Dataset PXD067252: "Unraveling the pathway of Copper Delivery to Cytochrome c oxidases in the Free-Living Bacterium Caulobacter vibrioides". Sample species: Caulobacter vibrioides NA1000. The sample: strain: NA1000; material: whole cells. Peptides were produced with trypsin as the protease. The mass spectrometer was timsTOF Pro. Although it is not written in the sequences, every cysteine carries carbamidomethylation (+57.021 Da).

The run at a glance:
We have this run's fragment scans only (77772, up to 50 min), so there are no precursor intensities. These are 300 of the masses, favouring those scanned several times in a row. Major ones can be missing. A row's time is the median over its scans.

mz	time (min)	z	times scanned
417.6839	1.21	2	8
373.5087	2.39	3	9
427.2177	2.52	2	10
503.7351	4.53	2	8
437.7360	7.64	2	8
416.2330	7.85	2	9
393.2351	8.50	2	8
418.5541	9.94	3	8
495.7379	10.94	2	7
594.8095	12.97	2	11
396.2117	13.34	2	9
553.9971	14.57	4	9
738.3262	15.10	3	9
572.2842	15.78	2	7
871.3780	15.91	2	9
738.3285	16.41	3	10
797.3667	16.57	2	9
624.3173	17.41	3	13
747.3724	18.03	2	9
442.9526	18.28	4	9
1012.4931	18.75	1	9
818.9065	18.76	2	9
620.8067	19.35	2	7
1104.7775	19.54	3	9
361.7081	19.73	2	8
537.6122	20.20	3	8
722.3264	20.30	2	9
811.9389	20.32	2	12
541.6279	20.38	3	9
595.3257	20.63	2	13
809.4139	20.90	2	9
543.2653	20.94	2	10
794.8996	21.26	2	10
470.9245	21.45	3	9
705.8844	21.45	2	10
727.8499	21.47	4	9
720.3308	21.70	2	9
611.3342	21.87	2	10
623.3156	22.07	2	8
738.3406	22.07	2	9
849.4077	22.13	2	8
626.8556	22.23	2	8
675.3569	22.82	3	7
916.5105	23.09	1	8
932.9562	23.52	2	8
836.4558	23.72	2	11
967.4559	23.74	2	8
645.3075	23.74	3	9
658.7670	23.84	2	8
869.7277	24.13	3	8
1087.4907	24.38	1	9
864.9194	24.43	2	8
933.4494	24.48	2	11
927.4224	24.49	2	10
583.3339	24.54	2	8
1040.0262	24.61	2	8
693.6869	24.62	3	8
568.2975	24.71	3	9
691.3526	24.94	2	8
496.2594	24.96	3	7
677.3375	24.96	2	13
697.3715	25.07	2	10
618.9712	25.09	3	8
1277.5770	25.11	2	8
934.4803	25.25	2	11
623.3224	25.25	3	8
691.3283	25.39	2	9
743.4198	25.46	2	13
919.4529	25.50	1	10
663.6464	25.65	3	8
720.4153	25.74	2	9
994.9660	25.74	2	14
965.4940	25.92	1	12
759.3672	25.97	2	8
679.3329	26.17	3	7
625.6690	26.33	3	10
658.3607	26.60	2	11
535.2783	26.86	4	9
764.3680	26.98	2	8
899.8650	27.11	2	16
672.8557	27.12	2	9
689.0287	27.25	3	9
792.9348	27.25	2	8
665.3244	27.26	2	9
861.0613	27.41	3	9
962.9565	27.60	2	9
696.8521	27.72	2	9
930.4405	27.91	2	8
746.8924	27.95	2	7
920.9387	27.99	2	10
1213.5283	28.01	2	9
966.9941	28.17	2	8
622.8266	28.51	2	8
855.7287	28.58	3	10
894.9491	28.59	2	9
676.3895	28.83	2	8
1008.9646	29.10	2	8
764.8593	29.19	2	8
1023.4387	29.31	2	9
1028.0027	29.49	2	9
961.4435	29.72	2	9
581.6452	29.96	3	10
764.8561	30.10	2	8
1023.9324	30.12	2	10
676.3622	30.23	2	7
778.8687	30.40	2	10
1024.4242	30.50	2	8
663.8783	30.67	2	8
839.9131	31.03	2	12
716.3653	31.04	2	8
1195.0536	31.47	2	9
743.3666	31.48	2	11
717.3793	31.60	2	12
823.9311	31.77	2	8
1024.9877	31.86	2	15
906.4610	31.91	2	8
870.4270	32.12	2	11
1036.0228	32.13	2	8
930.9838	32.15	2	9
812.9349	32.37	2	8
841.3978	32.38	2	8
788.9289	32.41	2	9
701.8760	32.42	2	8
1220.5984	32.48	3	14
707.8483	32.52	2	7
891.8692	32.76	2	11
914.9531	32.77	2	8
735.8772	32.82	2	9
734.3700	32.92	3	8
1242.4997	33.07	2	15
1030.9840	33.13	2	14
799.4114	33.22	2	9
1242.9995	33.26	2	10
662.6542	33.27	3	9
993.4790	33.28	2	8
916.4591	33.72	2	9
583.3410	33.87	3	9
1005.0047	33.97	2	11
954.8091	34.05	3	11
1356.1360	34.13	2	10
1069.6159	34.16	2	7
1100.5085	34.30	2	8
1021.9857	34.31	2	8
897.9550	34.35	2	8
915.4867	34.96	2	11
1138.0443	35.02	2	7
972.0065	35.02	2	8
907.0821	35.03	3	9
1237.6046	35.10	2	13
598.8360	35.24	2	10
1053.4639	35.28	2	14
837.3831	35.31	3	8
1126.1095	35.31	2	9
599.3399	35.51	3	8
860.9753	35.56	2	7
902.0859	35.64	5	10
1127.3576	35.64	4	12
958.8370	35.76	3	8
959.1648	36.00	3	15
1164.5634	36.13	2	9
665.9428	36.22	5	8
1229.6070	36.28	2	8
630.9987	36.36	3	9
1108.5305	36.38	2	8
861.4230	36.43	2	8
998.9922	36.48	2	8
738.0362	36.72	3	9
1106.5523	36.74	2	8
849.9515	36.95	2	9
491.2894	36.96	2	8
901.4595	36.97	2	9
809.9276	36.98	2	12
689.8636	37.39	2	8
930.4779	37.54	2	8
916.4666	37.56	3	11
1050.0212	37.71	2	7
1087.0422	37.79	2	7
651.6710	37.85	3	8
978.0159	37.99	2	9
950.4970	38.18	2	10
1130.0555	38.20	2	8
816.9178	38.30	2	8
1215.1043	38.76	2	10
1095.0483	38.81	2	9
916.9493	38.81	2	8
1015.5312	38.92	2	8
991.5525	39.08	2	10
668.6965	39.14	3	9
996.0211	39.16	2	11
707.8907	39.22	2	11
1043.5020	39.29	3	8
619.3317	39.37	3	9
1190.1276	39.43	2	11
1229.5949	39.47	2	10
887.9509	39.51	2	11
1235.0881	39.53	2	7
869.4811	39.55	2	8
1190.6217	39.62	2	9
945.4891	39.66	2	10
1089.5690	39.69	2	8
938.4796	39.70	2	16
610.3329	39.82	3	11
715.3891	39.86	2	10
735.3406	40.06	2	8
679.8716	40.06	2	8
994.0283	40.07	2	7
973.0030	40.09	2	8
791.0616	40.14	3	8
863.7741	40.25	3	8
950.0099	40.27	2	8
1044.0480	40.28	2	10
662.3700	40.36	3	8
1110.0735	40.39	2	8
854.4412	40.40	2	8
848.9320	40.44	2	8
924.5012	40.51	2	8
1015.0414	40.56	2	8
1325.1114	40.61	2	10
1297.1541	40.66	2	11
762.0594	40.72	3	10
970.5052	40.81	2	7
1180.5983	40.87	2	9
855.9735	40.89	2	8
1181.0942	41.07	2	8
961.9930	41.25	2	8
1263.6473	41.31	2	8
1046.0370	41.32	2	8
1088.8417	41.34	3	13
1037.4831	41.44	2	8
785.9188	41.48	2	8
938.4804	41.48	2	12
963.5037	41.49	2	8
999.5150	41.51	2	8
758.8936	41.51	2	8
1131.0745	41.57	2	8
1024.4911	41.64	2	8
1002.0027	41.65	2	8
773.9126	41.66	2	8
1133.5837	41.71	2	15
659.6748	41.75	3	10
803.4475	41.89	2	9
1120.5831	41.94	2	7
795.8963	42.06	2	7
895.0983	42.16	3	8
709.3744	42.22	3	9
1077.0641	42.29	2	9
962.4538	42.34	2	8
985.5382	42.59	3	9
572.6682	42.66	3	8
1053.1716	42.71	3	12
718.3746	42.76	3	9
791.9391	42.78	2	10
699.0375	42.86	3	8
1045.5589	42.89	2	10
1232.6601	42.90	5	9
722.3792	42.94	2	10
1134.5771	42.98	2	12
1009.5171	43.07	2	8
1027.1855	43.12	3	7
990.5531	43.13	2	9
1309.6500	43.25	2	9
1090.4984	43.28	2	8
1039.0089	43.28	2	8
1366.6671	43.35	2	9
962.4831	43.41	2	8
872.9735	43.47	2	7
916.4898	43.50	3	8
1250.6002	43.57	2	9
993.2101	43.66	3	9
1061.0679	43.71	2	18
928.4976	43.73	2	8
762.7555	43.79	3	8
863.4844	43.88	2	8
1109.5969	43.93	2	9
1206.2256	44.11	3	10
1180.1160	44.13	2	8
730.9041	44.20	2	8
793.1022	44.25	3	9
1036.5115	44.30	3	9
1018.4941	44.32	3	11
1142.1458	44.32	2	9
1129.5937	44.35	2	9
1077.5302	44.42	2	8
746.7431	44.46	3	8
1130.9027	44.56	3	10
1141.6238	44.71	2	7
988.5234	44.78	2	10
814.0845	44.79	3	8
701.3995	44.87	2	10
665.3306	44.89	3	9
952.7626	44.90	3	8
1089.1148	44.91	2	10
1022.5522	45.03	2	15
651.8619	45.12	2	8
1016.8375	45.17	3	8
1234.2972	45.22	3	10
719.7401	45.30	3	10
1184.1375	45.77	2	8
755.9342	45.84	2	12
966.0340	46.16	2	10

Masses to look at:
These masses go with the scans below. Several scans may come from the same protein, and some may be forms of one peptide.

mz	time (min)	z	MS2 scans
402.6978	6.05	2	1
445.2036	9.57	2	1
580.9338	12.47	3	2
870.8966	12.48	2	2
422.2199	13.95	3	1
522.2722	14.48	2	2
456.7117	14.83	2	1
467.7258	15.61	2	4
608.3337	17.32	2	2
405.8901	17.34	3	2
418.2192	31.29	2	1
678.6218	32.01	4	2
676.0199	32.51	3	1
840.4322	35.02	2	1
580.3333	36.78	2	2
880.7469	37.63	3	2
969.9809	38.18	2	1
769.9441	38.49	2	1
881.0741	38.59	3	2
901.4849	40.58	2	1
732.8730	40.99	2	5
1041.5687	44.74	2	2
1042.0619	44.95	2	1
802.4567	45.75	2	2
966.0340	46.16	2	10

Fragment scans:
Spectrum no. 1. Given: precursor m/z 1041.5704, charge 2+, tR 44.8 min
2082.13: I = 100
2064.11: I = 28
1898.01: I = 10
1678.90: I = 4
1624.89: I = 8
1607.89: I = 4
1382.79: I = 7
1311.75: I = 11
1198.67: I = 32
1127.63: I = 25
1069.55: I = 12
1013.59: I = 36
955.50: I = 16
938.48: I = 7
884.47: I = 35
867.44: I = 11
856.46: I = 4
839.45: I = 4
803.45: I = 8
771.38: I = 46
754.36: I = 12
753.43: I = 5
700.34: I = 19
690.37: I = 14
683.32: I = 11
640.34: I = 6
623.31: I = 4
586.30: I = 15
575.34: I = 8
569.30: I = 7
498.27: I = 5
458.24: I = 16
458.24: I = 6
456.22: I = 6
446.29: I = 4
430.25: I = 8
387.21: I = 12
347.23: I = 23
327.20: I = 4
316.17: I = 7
Peaks accounted for:
| m/z | ion |
|---|---|
| 347.23 | y3 |
| 446.29 | y4 |
| 575.34 | y5 |
| 690.37 | y6 |
| 803.45 | y7 |
| 1013.59 | y9 |
| 1127.63 | y10 |
| 1198.67 | y11 |
| 1311.75 | y12 |
| 1382.79 | y13 |
| 1624.89 | y15 |
| 1898.01 | y18 |
| 316.17 | b3 |
| 387.21 | b4 |
| 458.24 | b5 |
| 586.30 | b6 |
| 700.34 | b7 |
| 771.38 | b8 |
| 884.47 | b9 |
| 955.50 | b10 |
| 1069.55 | b11 |
| 1678.90 | y16-17 |
| 839.45 | y16-18^2+ |
| 683.32 | b7-17 |
| 754.36 | b8-17 |
| 867.44 | b9-17 |
| 938.48 | b10-17 |
| 430.25 | a5 |
| 2082.13 | prec |
Peptide: ALMAAQNAIANPLLDEVSLK - 0.99

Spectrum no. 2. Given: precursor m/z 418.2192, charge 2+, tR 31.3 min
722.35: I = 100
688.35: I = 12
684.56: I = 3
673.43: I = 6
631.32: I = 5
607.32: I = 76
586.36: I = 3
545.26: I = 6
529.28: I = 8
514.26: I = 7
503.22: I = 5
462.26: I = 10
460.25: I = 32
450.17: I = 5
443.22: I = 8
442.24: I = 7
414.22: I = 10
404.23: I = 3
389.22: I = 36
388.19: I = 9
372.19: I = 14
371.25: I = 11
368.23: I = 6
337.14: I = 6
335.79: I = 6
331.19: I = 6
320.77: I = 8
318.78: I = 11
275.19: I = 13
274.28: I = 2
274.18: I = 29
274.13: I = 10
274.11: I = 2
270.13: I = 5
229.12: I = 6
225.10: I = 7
Peaks accounted for:
| m/z | ion |
|---|---|
| 274.18 | y2 |
| 389.22 | y3 |
| 460.25 | y4 |
| 607.32 | y5 |
| 722.35 | y6 |
| 229.12 | b2 |
| 372.19 | y3-17 |
| 442.24 | y4-18 |
| 443.22 | y4-17 |
Peptide: LDFADVR - 0.99

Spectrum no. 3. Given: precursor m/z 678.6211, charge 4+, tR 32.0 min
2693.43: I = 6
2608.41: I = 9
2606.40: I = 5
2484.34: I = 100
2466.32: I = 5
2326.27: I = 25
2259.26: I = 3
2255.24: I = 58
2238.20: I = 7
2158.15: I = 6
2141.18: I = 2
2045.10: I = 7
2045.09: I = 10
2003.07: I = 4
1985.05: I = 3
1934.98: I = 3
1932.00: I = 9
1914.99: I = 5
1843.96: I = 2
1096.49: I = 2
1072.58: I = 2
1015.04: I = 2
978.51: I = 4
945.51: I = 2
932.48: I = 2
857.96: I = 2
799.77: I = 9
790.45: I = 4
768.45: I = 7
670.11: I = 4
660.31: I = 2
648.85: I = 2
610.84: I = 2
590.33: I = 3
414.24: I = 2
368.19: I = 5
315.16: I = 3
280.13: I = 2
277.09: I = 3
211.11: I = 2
Peaks accounted for:
| m/z | ion |
|---|---|
| 768.45 | y7 |
| 1932.00 | y18 |
| 2045.09 | y19 |
| 2158.15 | y20 |
| 2255.24 | y21 |
| 2326.27 | y22 |
| 799.77 | y23^3+ |
| 2484.34 | y24 |
| 2466.32 | b24 |
| 857.96 | y16-17^2+ |
| 1843.96 | y17-17 |
| 1914.99 | y18-17 |
| 2141.18 | y20-17 |
| 2238.20 | y21-17 |
| 211.11 | b2-17 |
| 368.19 | b4-18 |
Peptide: NISAAPLIAETSRPAPQPEPARPTAR - 0.90

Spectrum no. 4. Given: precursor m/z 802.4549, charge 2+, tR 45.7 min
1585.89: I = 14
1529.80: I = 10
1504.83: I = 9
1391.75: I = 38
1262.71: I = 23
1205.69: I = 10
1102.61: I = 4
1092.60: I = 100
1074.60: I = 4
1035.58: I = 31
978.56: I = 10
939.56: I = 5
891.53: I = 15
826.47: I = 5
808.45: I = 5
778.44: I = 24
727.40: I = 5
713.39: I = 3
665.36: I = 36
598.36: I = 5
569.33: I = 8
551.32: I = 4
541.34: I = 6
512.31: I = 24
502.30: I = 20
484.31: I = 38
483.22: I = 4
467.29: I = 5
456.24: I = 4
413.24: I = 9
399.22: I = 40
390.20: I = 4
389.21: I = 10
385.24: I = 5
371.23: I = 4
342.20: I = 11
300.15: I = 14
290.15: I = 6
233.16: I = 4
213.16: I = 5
Peaks accounted for:
| m/z | ion |
|---|---|
| 290.15 | y2 |
| 389.21 | y3 |
| 502.30 | y4 |
| 665.36 | y5 |
| 778.44 | y6 |
| 891.53 | y7 |
| 978.56 | y8 |
| 1035.58 | y9 |
| 1092.60 | y10 |
| 1205.69 | y11 |
| 1262.71 | y12 |
| 1391.75 | y13 |
| 1504.83 | y14 |
| 213.16 | b2 |
| 342.20 | b3 |
| 399.22 | b4 |
| 512.31 | b5 |
| 569.33 | b6 |
| 713.39 | b8 |
| 826.47 | b9 |
| 939.56 | b10 |
| 1102.61 | b11 |
| 1074.60 | y10-18 |
| 551.32 | b6-18 |
| 808.45 | b9-18 |
| 371.23 | a4 |
| 484.31 | a5 |
| 541.34 | a6 |
| 300.15 | internal LEG |
| 413.24 | internal LEGI |
Peptide: VLEGIGGSLLYLVDR - 0.99

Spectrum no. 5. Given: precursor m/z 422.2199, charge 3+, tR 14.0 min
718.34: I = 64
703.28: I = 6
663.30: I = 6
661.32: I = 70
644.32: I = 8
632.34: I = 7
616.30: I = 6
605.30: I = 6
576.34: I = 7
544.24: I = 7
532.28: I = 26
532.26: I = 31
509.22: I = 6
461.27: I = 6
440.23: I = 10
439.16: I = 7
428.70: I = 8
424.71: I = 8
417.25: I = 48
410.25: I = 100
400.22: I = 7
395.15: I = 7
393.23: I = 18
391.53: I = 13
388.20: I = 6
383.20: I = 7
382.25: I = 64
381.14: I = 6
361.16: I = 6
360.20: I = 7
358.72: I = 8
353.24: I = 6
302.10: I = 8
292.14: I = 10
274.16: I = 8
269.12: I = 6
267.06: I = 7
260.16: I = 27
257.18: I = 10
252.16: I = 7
Peaks accounted for:
| m/z | ion |
|---|---|
| 417.25 | y3 |
| 532.28 | y4 |
| 661.32 | y5 |
| 718.34 | y6 |
| 410.25 | b4 |
| 274.16 | b5^2+ |
| 424.71 | b8^2+ |
| 400.22 | y3-17 |
| 393.23 | b4-17 |
| 382.25 | a4 |
| 292.14 | internal PGH |
| 302.10 | internal GED |
| 439.16 | internal HGED |
Peptide: RVPGHGEDLER - 0.99

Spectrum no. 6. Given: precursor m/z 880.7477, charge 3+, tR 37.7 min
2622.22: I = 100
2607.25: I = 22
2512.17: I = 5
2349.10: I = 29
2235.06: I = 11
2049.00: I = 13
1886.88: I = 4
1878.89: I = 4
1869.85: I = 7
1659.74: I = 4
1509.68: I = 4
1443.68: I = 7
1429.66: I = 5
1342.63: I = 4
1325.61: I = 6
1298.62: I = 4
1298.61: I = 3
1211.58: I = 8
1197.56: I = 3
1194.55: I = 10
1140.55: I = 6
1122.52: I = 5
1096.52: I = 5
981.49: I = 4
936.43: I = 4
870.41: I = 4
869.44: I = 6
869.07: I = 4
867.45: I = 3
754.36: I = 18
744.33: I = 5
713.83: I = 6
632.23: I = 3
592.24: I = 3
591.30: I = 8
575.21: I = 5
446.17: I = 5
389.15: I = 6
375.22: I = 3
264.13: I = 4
Peaks accounted for:
| m/z | ion |
|---|---|
| 375.22 | y3 |
| 591.30 | y5 |
| 754.36 | y6 |
| 867.45 | y7 |
| 981.49 | y8 |
| 1096.52 | y9 |
| 1197.56 | y10 |
| 1298.61 | y11 |
| 1429.66 | y12 |
| 1878.89 | y16 |
| 2049.00 | y18 |
| 2235.06 | y20 |
| 2349.10 | y21 |
| 2512.17 | y22 |
| 592.24 | b5 |
| 1140.55 | b10 |
| 1211.58 | b11 |
| 1342.63 | b12 |
| 1443.68 | b13 |
| 1659.74 | b15 |
| 1886.88 | b17 |
| 389.15 | b3-17 |
| 446.17 | b4-17 |
| 575.21 | b5-17 |
| 632.23 | b6-17 |
| 744.33 | b7-18 |
| 1194.55 | b11-17 |
| 713.83 | b13-17^2+ |
| 1869.85 | b17-17 |
| 264.13 | a2 |
Peptide: QYNGEGIQHLAMTTDNIYDTVEK - 0.99

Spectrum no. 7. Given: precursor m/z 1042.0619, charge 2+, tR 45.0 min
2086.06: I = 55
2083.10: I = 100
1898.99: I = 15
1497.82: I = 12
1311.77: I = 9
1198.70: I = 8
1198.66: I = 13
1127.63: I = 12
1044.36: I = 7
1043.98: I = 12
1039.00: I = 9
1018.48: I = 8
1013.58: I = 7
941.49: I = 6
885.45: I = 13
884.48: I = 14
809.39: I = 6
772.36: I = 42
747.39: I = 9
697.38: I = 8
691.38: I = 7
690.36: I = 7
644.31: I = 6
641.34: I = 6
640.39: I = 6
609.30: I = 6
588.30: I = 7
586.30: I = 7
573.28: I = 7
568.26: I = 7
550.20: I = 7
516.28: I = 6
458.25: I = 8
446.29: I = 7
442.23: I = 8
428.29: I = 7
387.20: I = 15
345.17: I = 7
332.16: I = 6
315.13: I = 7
Against scan 1, this peptide measures about 0.98 Da heavier. The peaks in common include scan 1's b5, b6, y4, y6, y9, y10, y11 and y12. Moved by the same mass: scan 1's b8 to 772.36, b9 to 885.45, y18 to 1898.99.
Peaks accounted for:
| m/z | ion |
|---|---|
| 446.29 | y4 |
| 690.36 | y6 |
| 1013.58 | y9 |
| 1127.63 | y10 |
| 1198.66 | y11 |
| 1311.77 | y12 |
| 1497.82 | y14 |
| 884.48 | y17^2+ |
| 1898.99 | y18 |
| 387.20 | b4 |
| 458.25 | b5 |
| 586.30 | b6 |
| 772.36 | b8 |
| 885.45 | b9 |
| 428.29 | y4-18 |
| 941.49 | y18-17^2+ |
| 2083.10 | prec |
| 315.13 | internal AQN(deam) |
Peptide: ALMAAQN(deam)AIANPLLDEVSLK - 0.95

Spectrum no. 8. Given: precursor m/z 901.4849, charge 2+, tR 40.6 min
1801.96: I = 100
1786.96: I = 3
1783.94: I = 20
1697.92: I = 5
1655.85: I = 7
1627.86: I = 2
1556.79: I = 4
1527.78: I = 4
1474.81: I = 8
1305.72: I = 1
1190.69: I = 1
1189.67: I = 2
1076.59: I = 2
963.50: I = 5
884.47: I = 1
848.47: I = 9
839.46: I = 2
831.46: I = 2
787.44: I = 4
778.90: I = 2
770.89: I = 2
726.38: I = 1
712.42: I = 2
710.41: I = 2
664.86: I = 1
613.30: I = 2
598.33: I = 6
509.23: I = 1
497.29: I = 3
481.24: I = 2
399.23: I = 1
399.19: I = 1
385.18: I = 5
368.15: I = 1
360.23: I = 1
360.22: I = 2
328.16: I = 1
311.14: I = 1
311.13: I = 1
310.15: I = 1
Peaks accounted for:
| m/z | ion |
|---|---|
| 360.22 | y3 |
| 497.29 | y4 |
| 598.33 | y5 |
| 848.47 | y7 |
| 963.50 | y8 |
| 1076.59 | y9 |
| 1189.67 | y10 |
| 1474.81 | y13 |
| 787.44 | y14^2+ |
| 328.16 | b3 |
| 385.18 | b4 |
| 613.30 | b6 |
| 726.38 | b7 |
| 839.46 | b8 |
| 1556.79 | b14 |
| 778.90 | b14^2+ |
| 1655.85 | b15 |
| 831.46 | y7-17 |
| 310.15 | b3-18 |
| 311.14 | b3-17 |
| 368.15 | b4-17 |
| 481.24 | b5-17 |
| 1627.86 | a15 |
| 1801.96 | prec |
Peptide: NNVGLDLLDHLTHNVK - 0.99

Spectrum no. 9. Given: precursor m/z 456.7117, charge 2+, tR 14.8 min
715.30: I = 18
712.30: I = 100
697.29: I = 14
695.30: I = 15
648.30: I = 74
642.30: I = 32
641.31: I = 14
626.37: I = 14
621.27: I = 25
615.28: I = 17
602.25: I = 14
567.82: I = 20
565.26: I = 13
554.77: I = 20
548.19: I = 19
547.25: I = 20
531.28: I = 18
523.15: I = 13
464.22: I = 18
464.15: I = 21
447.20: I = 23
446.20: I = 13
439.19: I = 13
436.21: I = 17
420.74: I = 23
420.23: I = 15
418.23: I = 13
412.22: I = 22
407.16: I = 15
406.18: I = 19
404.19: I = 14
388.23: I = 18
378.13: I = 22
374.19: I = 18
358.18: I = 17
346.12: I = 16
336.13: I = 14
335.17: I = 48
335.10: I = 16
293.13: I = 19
Peaks accounted for:
| m/z | ion |
|---|---|
| 335.17 | y3 |
| 464.22 | y4 |
| 565.26 | y5 |
| 712.30 | y6 |
| 406.18 | y7^2+ |
| 446.20 | y4-18 |
| 547.25 | y5-18 |
| 648.30 | y6-64 |
Peptide: TVM(ox)TEMGK - 0.99

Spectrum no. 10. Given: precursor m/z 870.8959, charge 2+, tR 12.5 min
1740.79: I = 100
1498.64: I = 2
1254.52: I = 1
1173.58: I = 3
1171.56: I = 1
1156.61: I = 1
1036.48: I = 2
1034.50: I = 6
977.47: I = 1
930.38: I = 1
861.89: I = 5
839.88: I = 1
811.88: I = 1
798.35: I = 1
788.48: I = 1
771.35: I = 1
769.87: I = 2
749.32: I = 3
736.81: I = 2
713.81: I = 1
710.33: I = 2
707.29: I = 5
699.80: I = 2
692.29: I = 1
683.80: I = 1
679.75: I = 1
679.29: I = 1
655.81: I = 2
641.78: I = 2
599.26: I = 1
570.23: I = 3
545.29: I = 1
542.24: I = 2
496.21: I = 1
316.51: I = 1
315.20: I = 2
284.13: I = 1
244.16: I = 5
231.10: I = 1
Peaks accounted for:
| m/z | ion |
|---|---|
| 244.16 | y2 |
| 315.20 | y3 |
| 545.29 | y5 |
| 977.47 | y9 |
| 1034.50 | y10 |
| 1171.56 | y11 |
| 570.23 | b5 |
| 707.29 | b6 |
| 749.32 | b14^2+ |
| 710.33 | y13-18^2+ |
| 542.24 | a5 |
| 861.89 | prec-18^2+ |
| 1740.79 | prec |
Peptide: MATEHHGTTETTEAPK - 0.90

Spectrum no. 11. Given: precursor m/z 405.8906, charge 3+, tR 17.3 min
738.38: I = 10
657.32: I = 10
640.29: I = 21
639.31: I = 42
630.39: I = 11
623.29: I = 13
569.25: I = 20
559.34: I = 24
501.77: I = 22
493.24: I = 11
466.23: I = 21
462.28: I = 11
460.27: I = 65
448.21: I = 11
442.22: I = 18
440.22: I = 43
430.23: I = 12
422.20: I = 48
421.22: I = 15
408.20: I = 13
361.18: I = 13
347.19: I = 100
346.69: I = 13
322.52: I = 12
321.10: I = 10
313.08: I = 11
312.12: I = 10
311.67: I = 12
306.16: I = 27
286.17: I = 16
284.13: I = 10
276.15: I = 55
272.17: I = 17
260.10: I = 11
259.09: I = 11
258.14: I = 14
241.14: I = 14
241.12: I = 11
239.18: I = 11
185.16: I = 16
Peaks accounted for:
| m/z | ion |
|---|---|
| 276.15 | y2 |
| 347.19 | y3 |
| 460.27 | y4 |
| 559.34 | y5 |
| 630.39 | y6 |
| 657.32 | b6 |
| 258.14 | y2-18 |
| 440.22 | b4-17 |
| 569.25 | b5-17 |
| 639.31 | b6-18 |
| 640.29 | b6-17 |
| 738.38 | b7-18 |
Peptide: QAKEEAVLAEK - 0.99

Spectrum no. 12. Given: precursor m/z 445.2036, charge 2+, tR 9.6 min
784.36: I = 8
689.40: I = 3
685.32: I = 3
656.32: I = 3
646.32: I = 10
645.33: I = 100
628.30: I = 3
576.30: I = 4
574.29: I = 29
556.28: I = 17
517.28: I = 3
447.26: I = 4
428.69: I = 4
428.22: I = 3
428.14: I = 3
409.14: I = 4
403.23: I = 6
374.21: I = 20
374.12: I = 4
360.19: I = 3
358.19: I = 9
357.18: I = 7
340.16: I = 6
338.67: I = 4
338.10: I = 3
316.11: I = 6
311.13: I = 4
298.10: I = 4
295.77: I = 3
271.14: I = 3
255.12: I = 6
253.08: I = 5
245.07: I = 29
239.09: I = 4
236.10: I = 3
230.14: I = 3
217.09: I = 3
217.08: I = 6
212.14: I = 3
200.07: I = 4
Peaks accounted for:
| m/z | ion |
|---|---|
| 374.21 | y3 |
| 574.29 | y5 |
| 645.33 | y6 |
| 245.07 | b2 |
| 316.11 | b3 |
| 357.18 | y3-17 |
| 428.22 | y4-17 |
| 556.28 | y5-18 |
| 628.30 | y6-17 |
| 298.10 | b3-18 |
| 217.08 | a2 |
| 271.14 | internal AQA |
Peptide: DEAEAQAR - 0.90

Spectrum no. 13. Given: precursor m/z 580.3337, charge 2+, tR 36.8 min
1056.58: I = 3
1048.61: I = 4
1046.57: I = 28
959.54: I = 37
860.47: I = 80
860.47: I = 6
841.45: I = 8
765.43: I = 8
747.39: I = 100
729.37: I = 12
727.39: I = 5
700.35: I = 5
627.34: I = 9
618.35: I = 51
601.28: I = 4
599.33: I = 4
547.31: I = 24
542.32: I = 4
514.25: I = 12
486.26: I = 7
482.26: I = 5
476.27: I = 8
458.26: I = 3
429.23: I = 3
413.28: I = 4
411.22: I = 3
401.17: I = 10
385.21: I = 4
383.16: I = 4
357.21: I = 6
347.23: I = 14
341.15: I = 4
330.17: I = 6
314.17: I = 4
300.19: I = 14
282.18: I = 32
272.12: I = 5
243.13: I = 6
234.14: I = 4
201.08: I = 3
Peaks accounted for:
| m/z | ion |
|---|---|
| 234.14 | y2 |
| 347.23 | y3 |
| 476.27 | y4 |
| 547.31 | y5 |
| 618.35 | y6 |
| 747.39 | y7 |
| 860.47 | y8 |
| 959.54 | y9 |
| 1046.57 | y10 |
| 300.19 | b3 |
| 413.28 | b4 |
| 542.32 | b5 |
| 458.26 | y4-18 |
| 729.37 | y7-18 |
| 282.18 | b3-18 |
| 243.13 | internal LE |
| 272.12 | internal EAA |
| 314.17 | internal LEA |
| 330.17 | internal ELS |
| 385.21 | internal LEAA |
| 401.17 | internal EAAE |
| 429.23 | internal SVLE |
Peptide: LSVLEAAELSK - 0.99

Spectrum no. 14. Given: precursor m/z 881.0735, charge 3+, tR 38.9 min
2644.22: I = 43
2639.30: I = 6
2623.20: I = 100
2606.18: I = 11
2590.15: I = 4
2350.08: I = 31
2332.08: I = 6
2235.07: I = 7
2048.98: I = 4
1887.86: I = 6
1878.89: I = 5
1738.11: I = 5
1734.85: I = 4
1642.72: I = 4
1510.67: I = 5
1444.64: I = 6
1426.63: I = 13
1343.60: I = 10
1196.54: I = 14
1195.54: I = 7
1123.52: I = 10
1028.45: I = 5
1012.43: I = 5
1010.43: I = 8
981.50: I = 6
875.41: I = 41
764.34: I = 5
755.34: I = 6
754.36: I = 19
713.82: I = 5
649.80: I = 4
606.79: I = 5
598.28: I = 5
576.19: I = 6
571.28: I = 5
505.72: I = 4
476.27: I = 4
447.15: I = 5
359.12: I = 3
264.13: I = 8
Compared with scan 6, the neutral mass is about 0.98 Da heavier. Recurring here: that scan's y6, y8, y16, y18 and y20. Shifted by that mass: scan 6's b12 to 1343.60, b13 to 1444.64, b17 to 1887.86, y21 to 2350.08.
Peaks accounted for:
| m/z | ion |
|---|---|
| 476.27 | y4 |
| 754.36 | y6 |
| 981.50 | y8 |
| 649.80 | y11^2+ |
| 1878.89 | y16 |
| 2048.98 | y18 |
| 2235.07 | y20 |
| 2350.08 | y21 |
| 1028.45 | b9 |
| 571.28 | b10^2+ |
| 606.79 | b11^2+ |
| 1343.60 | b12 |
| 1444.64 | b13 |
| 1887.86 | b17 |
| 2332.08 | y21-18 |
| 447.15 | b4-17 |
| 576.19 | b5-17 |
| 1010.43 | b9-18 |
| 505.72 | b9-18^2+ |
| 1123.52 | b10-18 |
| 1195.54 | b11-17 |
| 598.28 | b11-17^2+ |
| 1426.63 | b13-18 |
| 713.82 | b13-18^2+ |
| 764.34 | b14-18^2+ |
| 1642.72 | b15-18 |
| 264.13 | a2 |
| 875.41 | prec-17^3+ |
Peptide: QYN(deam)GEGIQHLAMTTDNIYDTVEK - 0.95

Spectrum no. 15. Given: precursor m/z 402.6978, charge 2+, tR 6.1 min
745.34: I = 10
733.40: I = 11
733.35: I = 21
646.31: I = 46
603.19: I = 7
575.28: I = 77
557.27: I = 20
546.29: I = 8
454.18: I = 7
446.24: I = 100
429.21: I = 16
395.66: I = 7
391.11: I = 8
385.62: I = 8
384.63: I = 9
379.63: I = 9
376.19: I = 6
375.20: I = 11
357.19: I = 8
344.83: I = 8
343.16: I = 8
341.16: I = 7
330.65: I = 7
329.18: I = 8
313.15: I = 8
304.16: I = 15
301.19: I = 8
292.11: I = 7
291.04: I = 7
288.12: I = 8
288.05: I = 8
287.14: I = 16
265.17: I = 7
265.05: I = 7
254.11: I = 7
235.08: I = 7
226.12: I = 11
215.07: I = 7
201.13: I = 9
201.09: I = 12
Peaks accounted for:
| m/z | ion |
|---|---|
| 304.16 | y2 |
| 375.20 | y3 |
| 446.24 | y4 |
| 575.28 | y5 |
| 646.31 | y6 |
| 733.35 | y7 |
| 287.14 | y2-17 |
| 357.19 | y3-18 |
| 429.21 | y4-17 |
| 557.27 | y5-18 |
| 201.09 | internal AE |
| 288.12 | internal SAE |
| 343.16 | internal AEAA |
Peptide: ASAEAAER - 0.99

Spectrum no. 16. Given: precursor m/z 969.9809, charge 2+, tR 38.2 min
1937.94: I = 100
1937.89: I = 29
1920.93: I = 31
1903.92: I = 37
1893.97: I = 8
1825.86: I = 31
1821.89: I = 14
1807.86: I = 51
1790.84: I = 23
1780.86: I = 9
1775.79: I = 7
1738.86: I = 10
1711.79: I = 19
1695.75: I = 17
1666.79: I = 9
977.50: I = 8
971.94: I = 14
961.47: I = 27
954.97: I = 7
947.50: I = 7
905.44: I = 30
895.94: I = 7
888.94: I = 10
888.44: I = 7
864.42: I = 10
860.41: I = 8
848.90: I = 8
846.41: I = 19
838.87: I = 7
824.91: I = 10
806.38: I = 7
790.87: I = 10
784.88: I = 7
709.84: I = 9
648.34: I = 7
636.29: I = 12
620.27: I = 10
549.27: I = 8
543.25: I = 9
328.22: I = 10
Peaks accounted for: -
Peptide: not identified

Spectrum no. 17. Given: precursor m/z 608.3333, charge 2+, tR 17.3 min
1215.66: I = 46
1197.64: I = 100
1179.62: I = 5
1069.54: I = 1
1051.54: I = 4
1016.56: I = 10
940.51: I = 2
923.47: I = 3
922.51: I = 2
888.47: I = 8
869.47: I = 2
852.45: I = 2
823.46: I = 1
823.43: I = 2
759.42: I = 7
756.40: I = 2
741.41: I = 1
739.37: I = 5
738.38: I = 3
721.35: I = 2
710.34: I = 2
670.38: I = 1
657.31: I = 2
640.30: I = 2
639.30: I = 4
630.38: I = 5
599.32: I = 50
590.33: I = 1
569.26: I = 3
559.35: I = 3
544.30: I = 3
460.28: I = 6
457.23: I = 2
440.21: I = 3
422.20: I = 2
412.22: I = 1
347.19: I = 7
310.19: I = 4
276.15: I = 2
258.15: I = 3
Same neutral mass as scan 11, at another charge and at about the same time. The peaks in common include scan 11's b6, y2, y3, y4, y5 and y6.
Peaks accounted for:
| m/z | ion |
|---|---|
| 276.15 | y2 |
| 347.19 | y3 |
| 460.28 | y4 |
| 559.35 | y5 |
| 630.38 | y6 |
| 759.42 | y7 |
| 888.47 | y8 |
| 1016.56 | y9 |
| 544.30 | y10^2+ |
| 657.31 | b6 |
| 756.40 | b7 |
| 869.47 | b8 |
| 940.51 | b9 |
| 1069.54 | b10 |
| 258.15 | y2-18 |
| 741.41 | y7-18 |
| 310.19 | b3-18 |
| 440.21 | b4-17 |
| 569.26 | b5-17 |
| 639.30 | b6-18 |
| 640.30 | b6-17 |
| 738.38 | b7-18 |
| 739.37 | b7-17 |
| 852.45 | b8-17 |
| 922.51 | b9-18 |
| 923.47 | b9-17 |
| 1051.54 | b10-18 |
| 599.32 | prec-18^2+ |
| 1215.66 | prec |
Peptide: QAKEEAVLAEK - 0.99

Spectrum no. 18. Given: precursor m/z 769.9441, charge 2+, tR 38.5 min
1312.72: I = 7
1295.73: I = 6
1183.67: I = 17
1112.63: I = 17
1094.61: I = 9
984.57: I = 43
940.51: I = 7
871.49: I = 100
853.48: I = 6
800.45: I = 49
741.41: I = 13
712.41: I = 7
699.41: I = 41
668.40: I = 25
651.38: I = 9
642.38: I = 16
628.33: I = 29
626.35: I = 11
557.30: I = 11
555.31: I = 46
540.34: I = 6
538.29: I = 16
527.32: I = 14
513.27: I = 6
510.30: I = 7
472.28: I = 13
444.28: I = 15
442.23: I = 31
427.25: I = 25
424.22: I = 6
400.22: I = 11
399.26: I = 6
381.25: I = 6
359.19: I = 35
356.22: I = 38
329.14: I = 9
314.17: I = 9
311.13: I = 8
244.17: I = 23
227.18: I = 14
Peaks accounted for: -
Peptide: unassigned

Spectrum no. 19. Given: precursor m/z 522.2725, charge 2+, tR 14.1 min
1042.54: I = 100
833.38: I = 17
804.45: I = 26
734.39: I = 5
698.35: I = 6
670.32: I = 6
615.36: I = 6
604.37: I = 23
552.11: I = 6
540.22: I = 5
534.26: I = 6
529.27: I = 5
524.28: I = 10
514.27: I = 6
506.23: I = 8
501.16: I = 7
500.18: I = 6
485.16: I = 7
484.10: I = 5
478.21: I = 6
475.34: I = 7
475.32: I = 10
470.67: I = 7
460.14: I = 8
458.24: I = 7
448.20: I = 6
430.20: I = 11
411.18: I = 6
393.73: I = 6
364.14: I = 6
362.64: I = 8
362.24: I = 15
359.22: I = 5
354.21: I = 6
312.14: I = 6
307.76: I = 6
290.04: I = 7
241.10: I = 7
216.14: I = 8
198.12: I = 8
Peaks accounted for:
| m/z | ion |
|---|---|
| 362.24 | y3 |
| 475.32 | y4 |
| 604.37 | y5 |
| 804.45 | y7 |
| 458.24 | y8-17^2+ |
Peptide: (pyro)-QQAEEISKK - 0.99

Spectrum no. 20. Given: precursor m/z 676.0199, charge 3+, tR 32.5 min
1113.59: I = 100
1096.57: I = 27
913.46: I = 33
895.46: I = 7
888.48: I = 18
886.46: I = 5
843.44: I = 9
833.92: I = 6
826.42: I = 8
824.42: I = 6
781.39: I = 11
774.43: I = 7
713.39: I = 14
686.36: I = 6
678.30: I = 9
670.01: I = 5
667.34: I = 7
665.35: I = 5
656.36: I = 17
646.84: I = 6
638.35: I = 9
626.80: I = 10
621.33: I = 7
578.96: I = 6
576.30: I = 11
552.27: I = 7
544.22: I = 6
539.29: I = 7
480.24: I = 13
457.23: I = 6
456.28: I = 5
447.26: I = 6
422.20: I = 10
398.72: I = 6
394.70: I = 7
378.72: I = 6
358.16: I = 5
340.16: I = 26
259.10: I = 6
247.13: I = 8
Peaks accounted for:
| m/z | ion |
|---|---|
| 447.26 | y4 |
| 576.30 | y5 |
| 774.43 | y7 |
| 888.48 | y8 |
| 1113.59 | y10 |
| 621.33 | y12^2+ |
| 656.36 | b6 |
| 913.46 | b9 |
| 457.23 | b9^2+ |
| 626.80 | b12^2+ |
| 378.72 | y7-18^2+ |
| 1096.57 | y10-17 |
| 539.29 | b5-18 |
| 638.35 | b6-18 |
| 824.42 | b8-18 |
| 895.46 | b9-18 |
| 667.34 | b13-18^2+ |
| 781.39 | b15-18^2+ |
| 670.01 | prec-18^3+ |
| 340.16 | internal PQN |
| 456.28 | internal KDLV |
Peptide: EAKDLVEGAPQNVVENVSK - 0.90

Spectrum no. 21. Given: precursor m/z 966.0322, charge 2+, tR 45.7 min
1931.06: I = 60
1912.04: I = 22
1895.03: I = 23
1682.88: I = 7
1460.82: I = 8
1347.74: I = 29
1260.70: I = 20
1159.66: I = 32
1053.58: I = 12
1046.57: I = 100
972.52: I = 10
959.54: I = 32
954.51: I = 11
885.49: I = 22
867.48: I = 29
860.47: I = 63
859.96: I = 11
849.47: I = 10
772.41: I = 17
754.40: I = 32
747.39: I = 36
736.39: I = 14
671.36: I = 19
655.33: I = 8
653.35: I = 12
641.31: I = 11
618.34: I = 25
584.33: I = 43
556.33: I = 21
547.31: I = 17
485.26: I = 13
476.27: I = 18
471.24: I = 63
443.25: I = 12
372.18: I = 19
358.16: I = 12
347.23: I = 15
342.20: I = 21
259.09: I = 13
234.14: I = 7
Compared with scan 13, this peptide measures about 771.40 Da heavier. Shared peaks include scan 13's y3, y4, y5, y6, y7, y8, y9 and y10.
Peaks accounted for:
| m/z | ion |
|---|---|
| 234.14 | y2 |
| 347.23 | y3 |
| 476.27 | y4 |
| 547.31 | y5 |
| 618.34 | y6 |
| 747.39 | y7 |
| 860.47 | y8 |
| 959.54 | y9 |
| 1046.57 | y10 |
| 1159.66 | y11 |
| 1260.70 | y12 |
| 1347.74 | y13 |
| 1460.82 | y14 |
| 859.96 | y16^2+ |
| 342.20 | b3 |
| 471.24 | b4 |
| 584.33 | b5 |
| 671.36 | b6 |
| 772.41 | b7 |
| 885.49 | b8 |
| 972.52 | b9 |
| 653.35 | b6-18 |
| 754.40 | b7-18 |
| 867.48 | b8-18 |
| 954.51 | b9-18 |
| 1053.58 | b10-18 |
| 443.25 | a4 |
| 556.33 | a5 |
| 1931.06 | prec |
| 259.09 | internal EE |
| 358.16 | internal VEE |
| 372.18 | internal EEL |
Peptide: LVEELSTLSVLEAAELSK - 0.99

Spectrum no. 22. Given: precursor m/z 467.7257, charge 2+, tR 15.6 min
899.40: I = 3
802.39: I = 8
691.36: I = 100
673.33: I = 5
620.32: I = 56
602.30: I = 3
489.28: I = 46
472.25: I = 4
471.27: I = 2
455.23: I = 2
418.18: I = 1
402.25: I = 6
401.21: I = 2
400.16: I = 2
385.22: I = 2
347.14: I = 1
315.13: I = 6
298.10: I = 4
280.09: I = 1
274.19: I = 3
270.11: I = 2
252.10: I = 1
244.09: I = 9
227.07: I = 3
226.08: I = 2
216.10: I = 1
Peaks accounted for:
| m/z | ion |
|---|---|
| 274.19 | y2 |
| 402.25 | y3 |
| 489.28 | y4 |
| 620.32 | y5 |
| 691.36 | y6 |
| 244.09 | b2 |
| 315.13 | b3 |
| 385.22 | y3-17 |
| 471.27 | y4-18 |
| 472.25 | y4-17 |
| 602.30 | y5-18 |
| 802.39 | y7-17 |
| 401.21 | y7-18^2+ |
| 226.08 | b2-18 |
| 227.07 | b2-17 |
| 298.10 | b3-17 |
| 216.10 | a2 |
| 347.14 | internal MSQ |
| 418.18 | internal QAMS |
Peptide: DQAMSQVR - 0.99

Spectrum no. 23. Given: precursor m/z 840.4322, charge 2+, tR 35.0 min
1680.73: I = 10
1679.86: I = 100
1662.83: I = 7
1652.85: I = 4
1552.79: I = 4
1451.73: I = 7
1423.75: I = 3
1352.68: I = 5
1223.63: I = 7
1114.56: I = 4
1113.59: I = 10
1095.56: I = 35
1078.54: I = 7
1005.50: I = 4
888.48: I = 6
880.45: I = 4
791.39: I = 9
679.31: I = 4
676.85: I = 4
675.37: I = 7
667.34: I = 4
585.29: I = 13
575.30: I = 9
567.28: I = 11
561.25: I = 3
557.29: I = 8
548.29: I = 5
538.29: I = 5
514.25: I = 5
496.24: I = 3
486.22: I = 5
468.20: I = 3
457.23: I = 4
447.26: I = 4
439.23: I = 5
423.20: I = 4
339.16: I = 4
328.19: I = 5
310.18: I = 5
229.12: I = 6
Peaks accounted for: -
Peptide: unidentified

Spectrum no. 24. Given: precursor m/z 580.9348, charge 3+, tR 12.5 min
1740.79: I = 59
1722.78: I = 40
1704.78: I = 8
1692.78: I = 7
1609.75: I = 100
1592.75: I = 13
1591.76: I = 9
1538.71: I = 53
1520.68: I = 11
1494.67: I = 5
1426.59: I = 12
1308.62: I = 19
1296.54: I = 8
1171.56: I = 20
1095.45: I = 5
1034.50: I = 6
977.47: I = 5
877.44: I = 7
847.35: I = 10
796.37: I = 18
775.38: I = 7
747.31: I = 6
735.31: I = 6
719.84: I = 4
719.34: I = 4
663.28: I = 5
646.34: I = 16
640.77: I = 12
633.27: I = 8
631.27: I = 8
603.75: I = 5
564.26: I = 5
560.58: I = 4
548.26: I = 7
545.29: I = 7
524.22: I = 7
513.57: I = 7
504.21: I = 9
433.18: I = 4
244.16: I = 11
Same neutral mass as scan 10, at another charge and at about the same time. The peaks in common include that scan's y2, y5, y9, y10 and y11.
Peaks accounted for:
| m/z | ion |
|---|---|
| 244.16 | y2 |
| 545.29 | y5 |
| 646.34 | y6 |
| 775.38 | y7 |
| 977.47 | y9 |
| 1034.50 | y10 |
| 1171.56 | y11 |
| 1308.62 | y12 |
| 719.34 | y13^2+ |
| 1538.71 | y14 |
| 513.57 | y14^3+ |
| 1609.75 | y15 |
| 1095.45 | b10 |
| 1426.59 | b13 |
| 1520.68 | y14-18 |
| 796.37 | y15-18^2+ |
| 847.35 | b8-18 |
| 1740.79 | prec |
| 719.84 | y13^2+ iso1 |
Peptide: MATEHHGTTETTEAPK - 0.99

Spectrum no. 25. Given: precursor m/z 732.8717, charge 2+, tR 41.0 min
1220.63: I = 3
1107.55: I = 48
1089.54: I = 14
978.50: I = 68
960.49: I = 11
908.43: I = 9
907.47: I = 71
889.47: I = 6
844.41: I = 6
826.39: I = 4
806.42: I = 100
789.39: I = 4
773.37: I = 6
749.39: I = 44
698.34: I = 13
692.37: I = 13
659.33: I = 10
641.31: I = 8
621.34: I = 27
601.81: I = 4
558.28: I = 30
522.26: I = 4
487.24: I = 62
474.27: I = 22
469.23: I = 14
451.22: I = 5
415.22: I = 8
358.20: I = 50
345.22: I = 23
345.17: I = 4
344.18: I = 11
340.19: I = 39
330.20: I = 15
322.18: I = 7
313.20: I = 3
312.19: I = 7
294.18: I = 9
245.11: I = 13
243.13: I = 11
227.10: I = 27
Peaks accounted for:
| m/z | ion |
|---|---|
| 345.22 | y3 |
| 474.27 | y4 |
| 621.34 | y5 |
| 692.37 | y6 |
| 749.39 | y7 |
| 806.42 | y8 |
| 907.47 | y9 |
| 978.50 | y10 |
| 1107.55 | y11 |
| 1220.63 | y12 |
| 245.11 | b2 |
| 358.20 | b3 |
| 487.24 | b4 |
| 558.28 | b5 |
| 659.33 | b6 |
| 773.37 | b8 |
| 844.41 | b9 |
| 789.39 | y8-17 |
| 960.49 | y10-18 |
| 1089.54 | y11-18 |
| 601.81 | y12-18^2+ |
| 227.10 | b2-18 |
| 340.19 | b3-18 |
| 469.23 | b4-18 |
| 641.31 | b6-18 |
| 698.34 | b7-18 |
| 826.39 | b9-18 |
| 330.20 | a3 |
| 243.13 | internal LE |
| 344.18 | internal TLE |
| 415.22 | internal TLEA |
Peptide: (ac)-TTLEATGGAFELGR - 0.99

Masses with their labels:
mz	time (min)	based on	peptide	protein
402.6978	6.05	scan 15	ASAEAAER	atpF
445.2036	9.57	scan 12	DEAEAQAR	atpF
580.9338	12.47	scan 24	MATEHHGTTETTEAPK	atpF
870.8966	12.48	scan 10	MATEHHGTTETTEAPK	atpF
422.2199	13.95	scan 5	RVPGHGEDLER	4-hydroxyphenylpyruvate dioxygenase (A0A0H3CB33)
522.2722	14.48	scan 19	(pyro)-QQAEEISKK	rplL
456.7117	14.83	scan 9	TVM(ox)TEMGK	ftsZ
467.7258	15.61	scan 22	DQAMSQVR	atpF
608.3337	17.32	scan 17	QAKEEAVLAEK	atpF
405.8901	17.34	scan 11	QAKEEAVLAEK	atpF
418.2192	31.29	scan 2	LDFADVR	ftsZ
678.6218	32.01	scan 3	NISAAPLIAETSRPAPQPEPARPTAR	ftsZ
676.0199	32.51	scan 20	EAKDLVEGAPQNVVENVSK	rplL
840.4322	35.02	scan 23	unassigned	-
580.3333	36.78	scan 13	LSVLEAAELSK	rplL
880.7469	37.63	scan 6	QYNGEGIQHLAMTTDNIYDTVEK	4-hydroxyphenylpyruvate dioxygenase (A0A0H3CB33)
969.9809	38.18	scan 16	unassigned	-
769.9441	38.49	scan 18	unassigned	-
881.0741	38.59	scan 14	QYN(deam)GEGIQHLAMTTDNIYDTVEK	4-hydroxyphenylpyruvate dioxygenase (A0A0H3CB33)
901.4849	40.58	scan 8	NNVGLDLLDHLTHNVK	4-hydroxyphenylpyruvate dioxygenase (A0A0H3CB33)
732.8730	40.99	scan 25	(ac)-TTLEATGGAFELGR	Conserved hypothetical membrane protein (A0A0H3C669)
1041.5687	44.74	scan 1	ALMAAQNAIANPLLDEVSLK	ftsZ
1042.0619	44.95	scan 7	ALMAAQN(deam)AIANPLLDEVSLK	ftsZ
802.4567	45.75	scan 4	VLEGIGGSLLYLVDR	4-hydroxyphenylpyruvate dioxygenase (A0A0H3CB33)
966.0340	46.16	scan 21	LVEELSTLSVLEAAELSK	rplL

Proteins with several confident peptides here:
- Scans 1, 2, 3, 7 and 9: 4 peptides of Cell division protein FtsZ (ftsZ, B8H080). These scans cover residues 212-226, 240-259 and 335-360 of its 508 residues.
- Scans 4, 5, 6, 8 and 14: 4 peptides of 4-hydroxyphenylpyruvate dioxygenase (CCNA_02616, A0A0H3CB33). These scans cover residues 117-131, 155-170, 234-256 and 278-288 of its 357 residues.
- Scans 10, 11, 12, 15, 17, 22 and 24: 5 peptides of ATP synthase subunit b (atpF, A0A0H3C3F7). These scans cover residues 1-16, 79-86, 110-128 and 141-148 of its 177 residues.
- Scans 13, 19, 20 and 21: 4 peptides of Large ribosomal subunit protein bL12 (rplL, B8GZW2). These scans cover residues 7-24 and 89-116 of its 127 residues.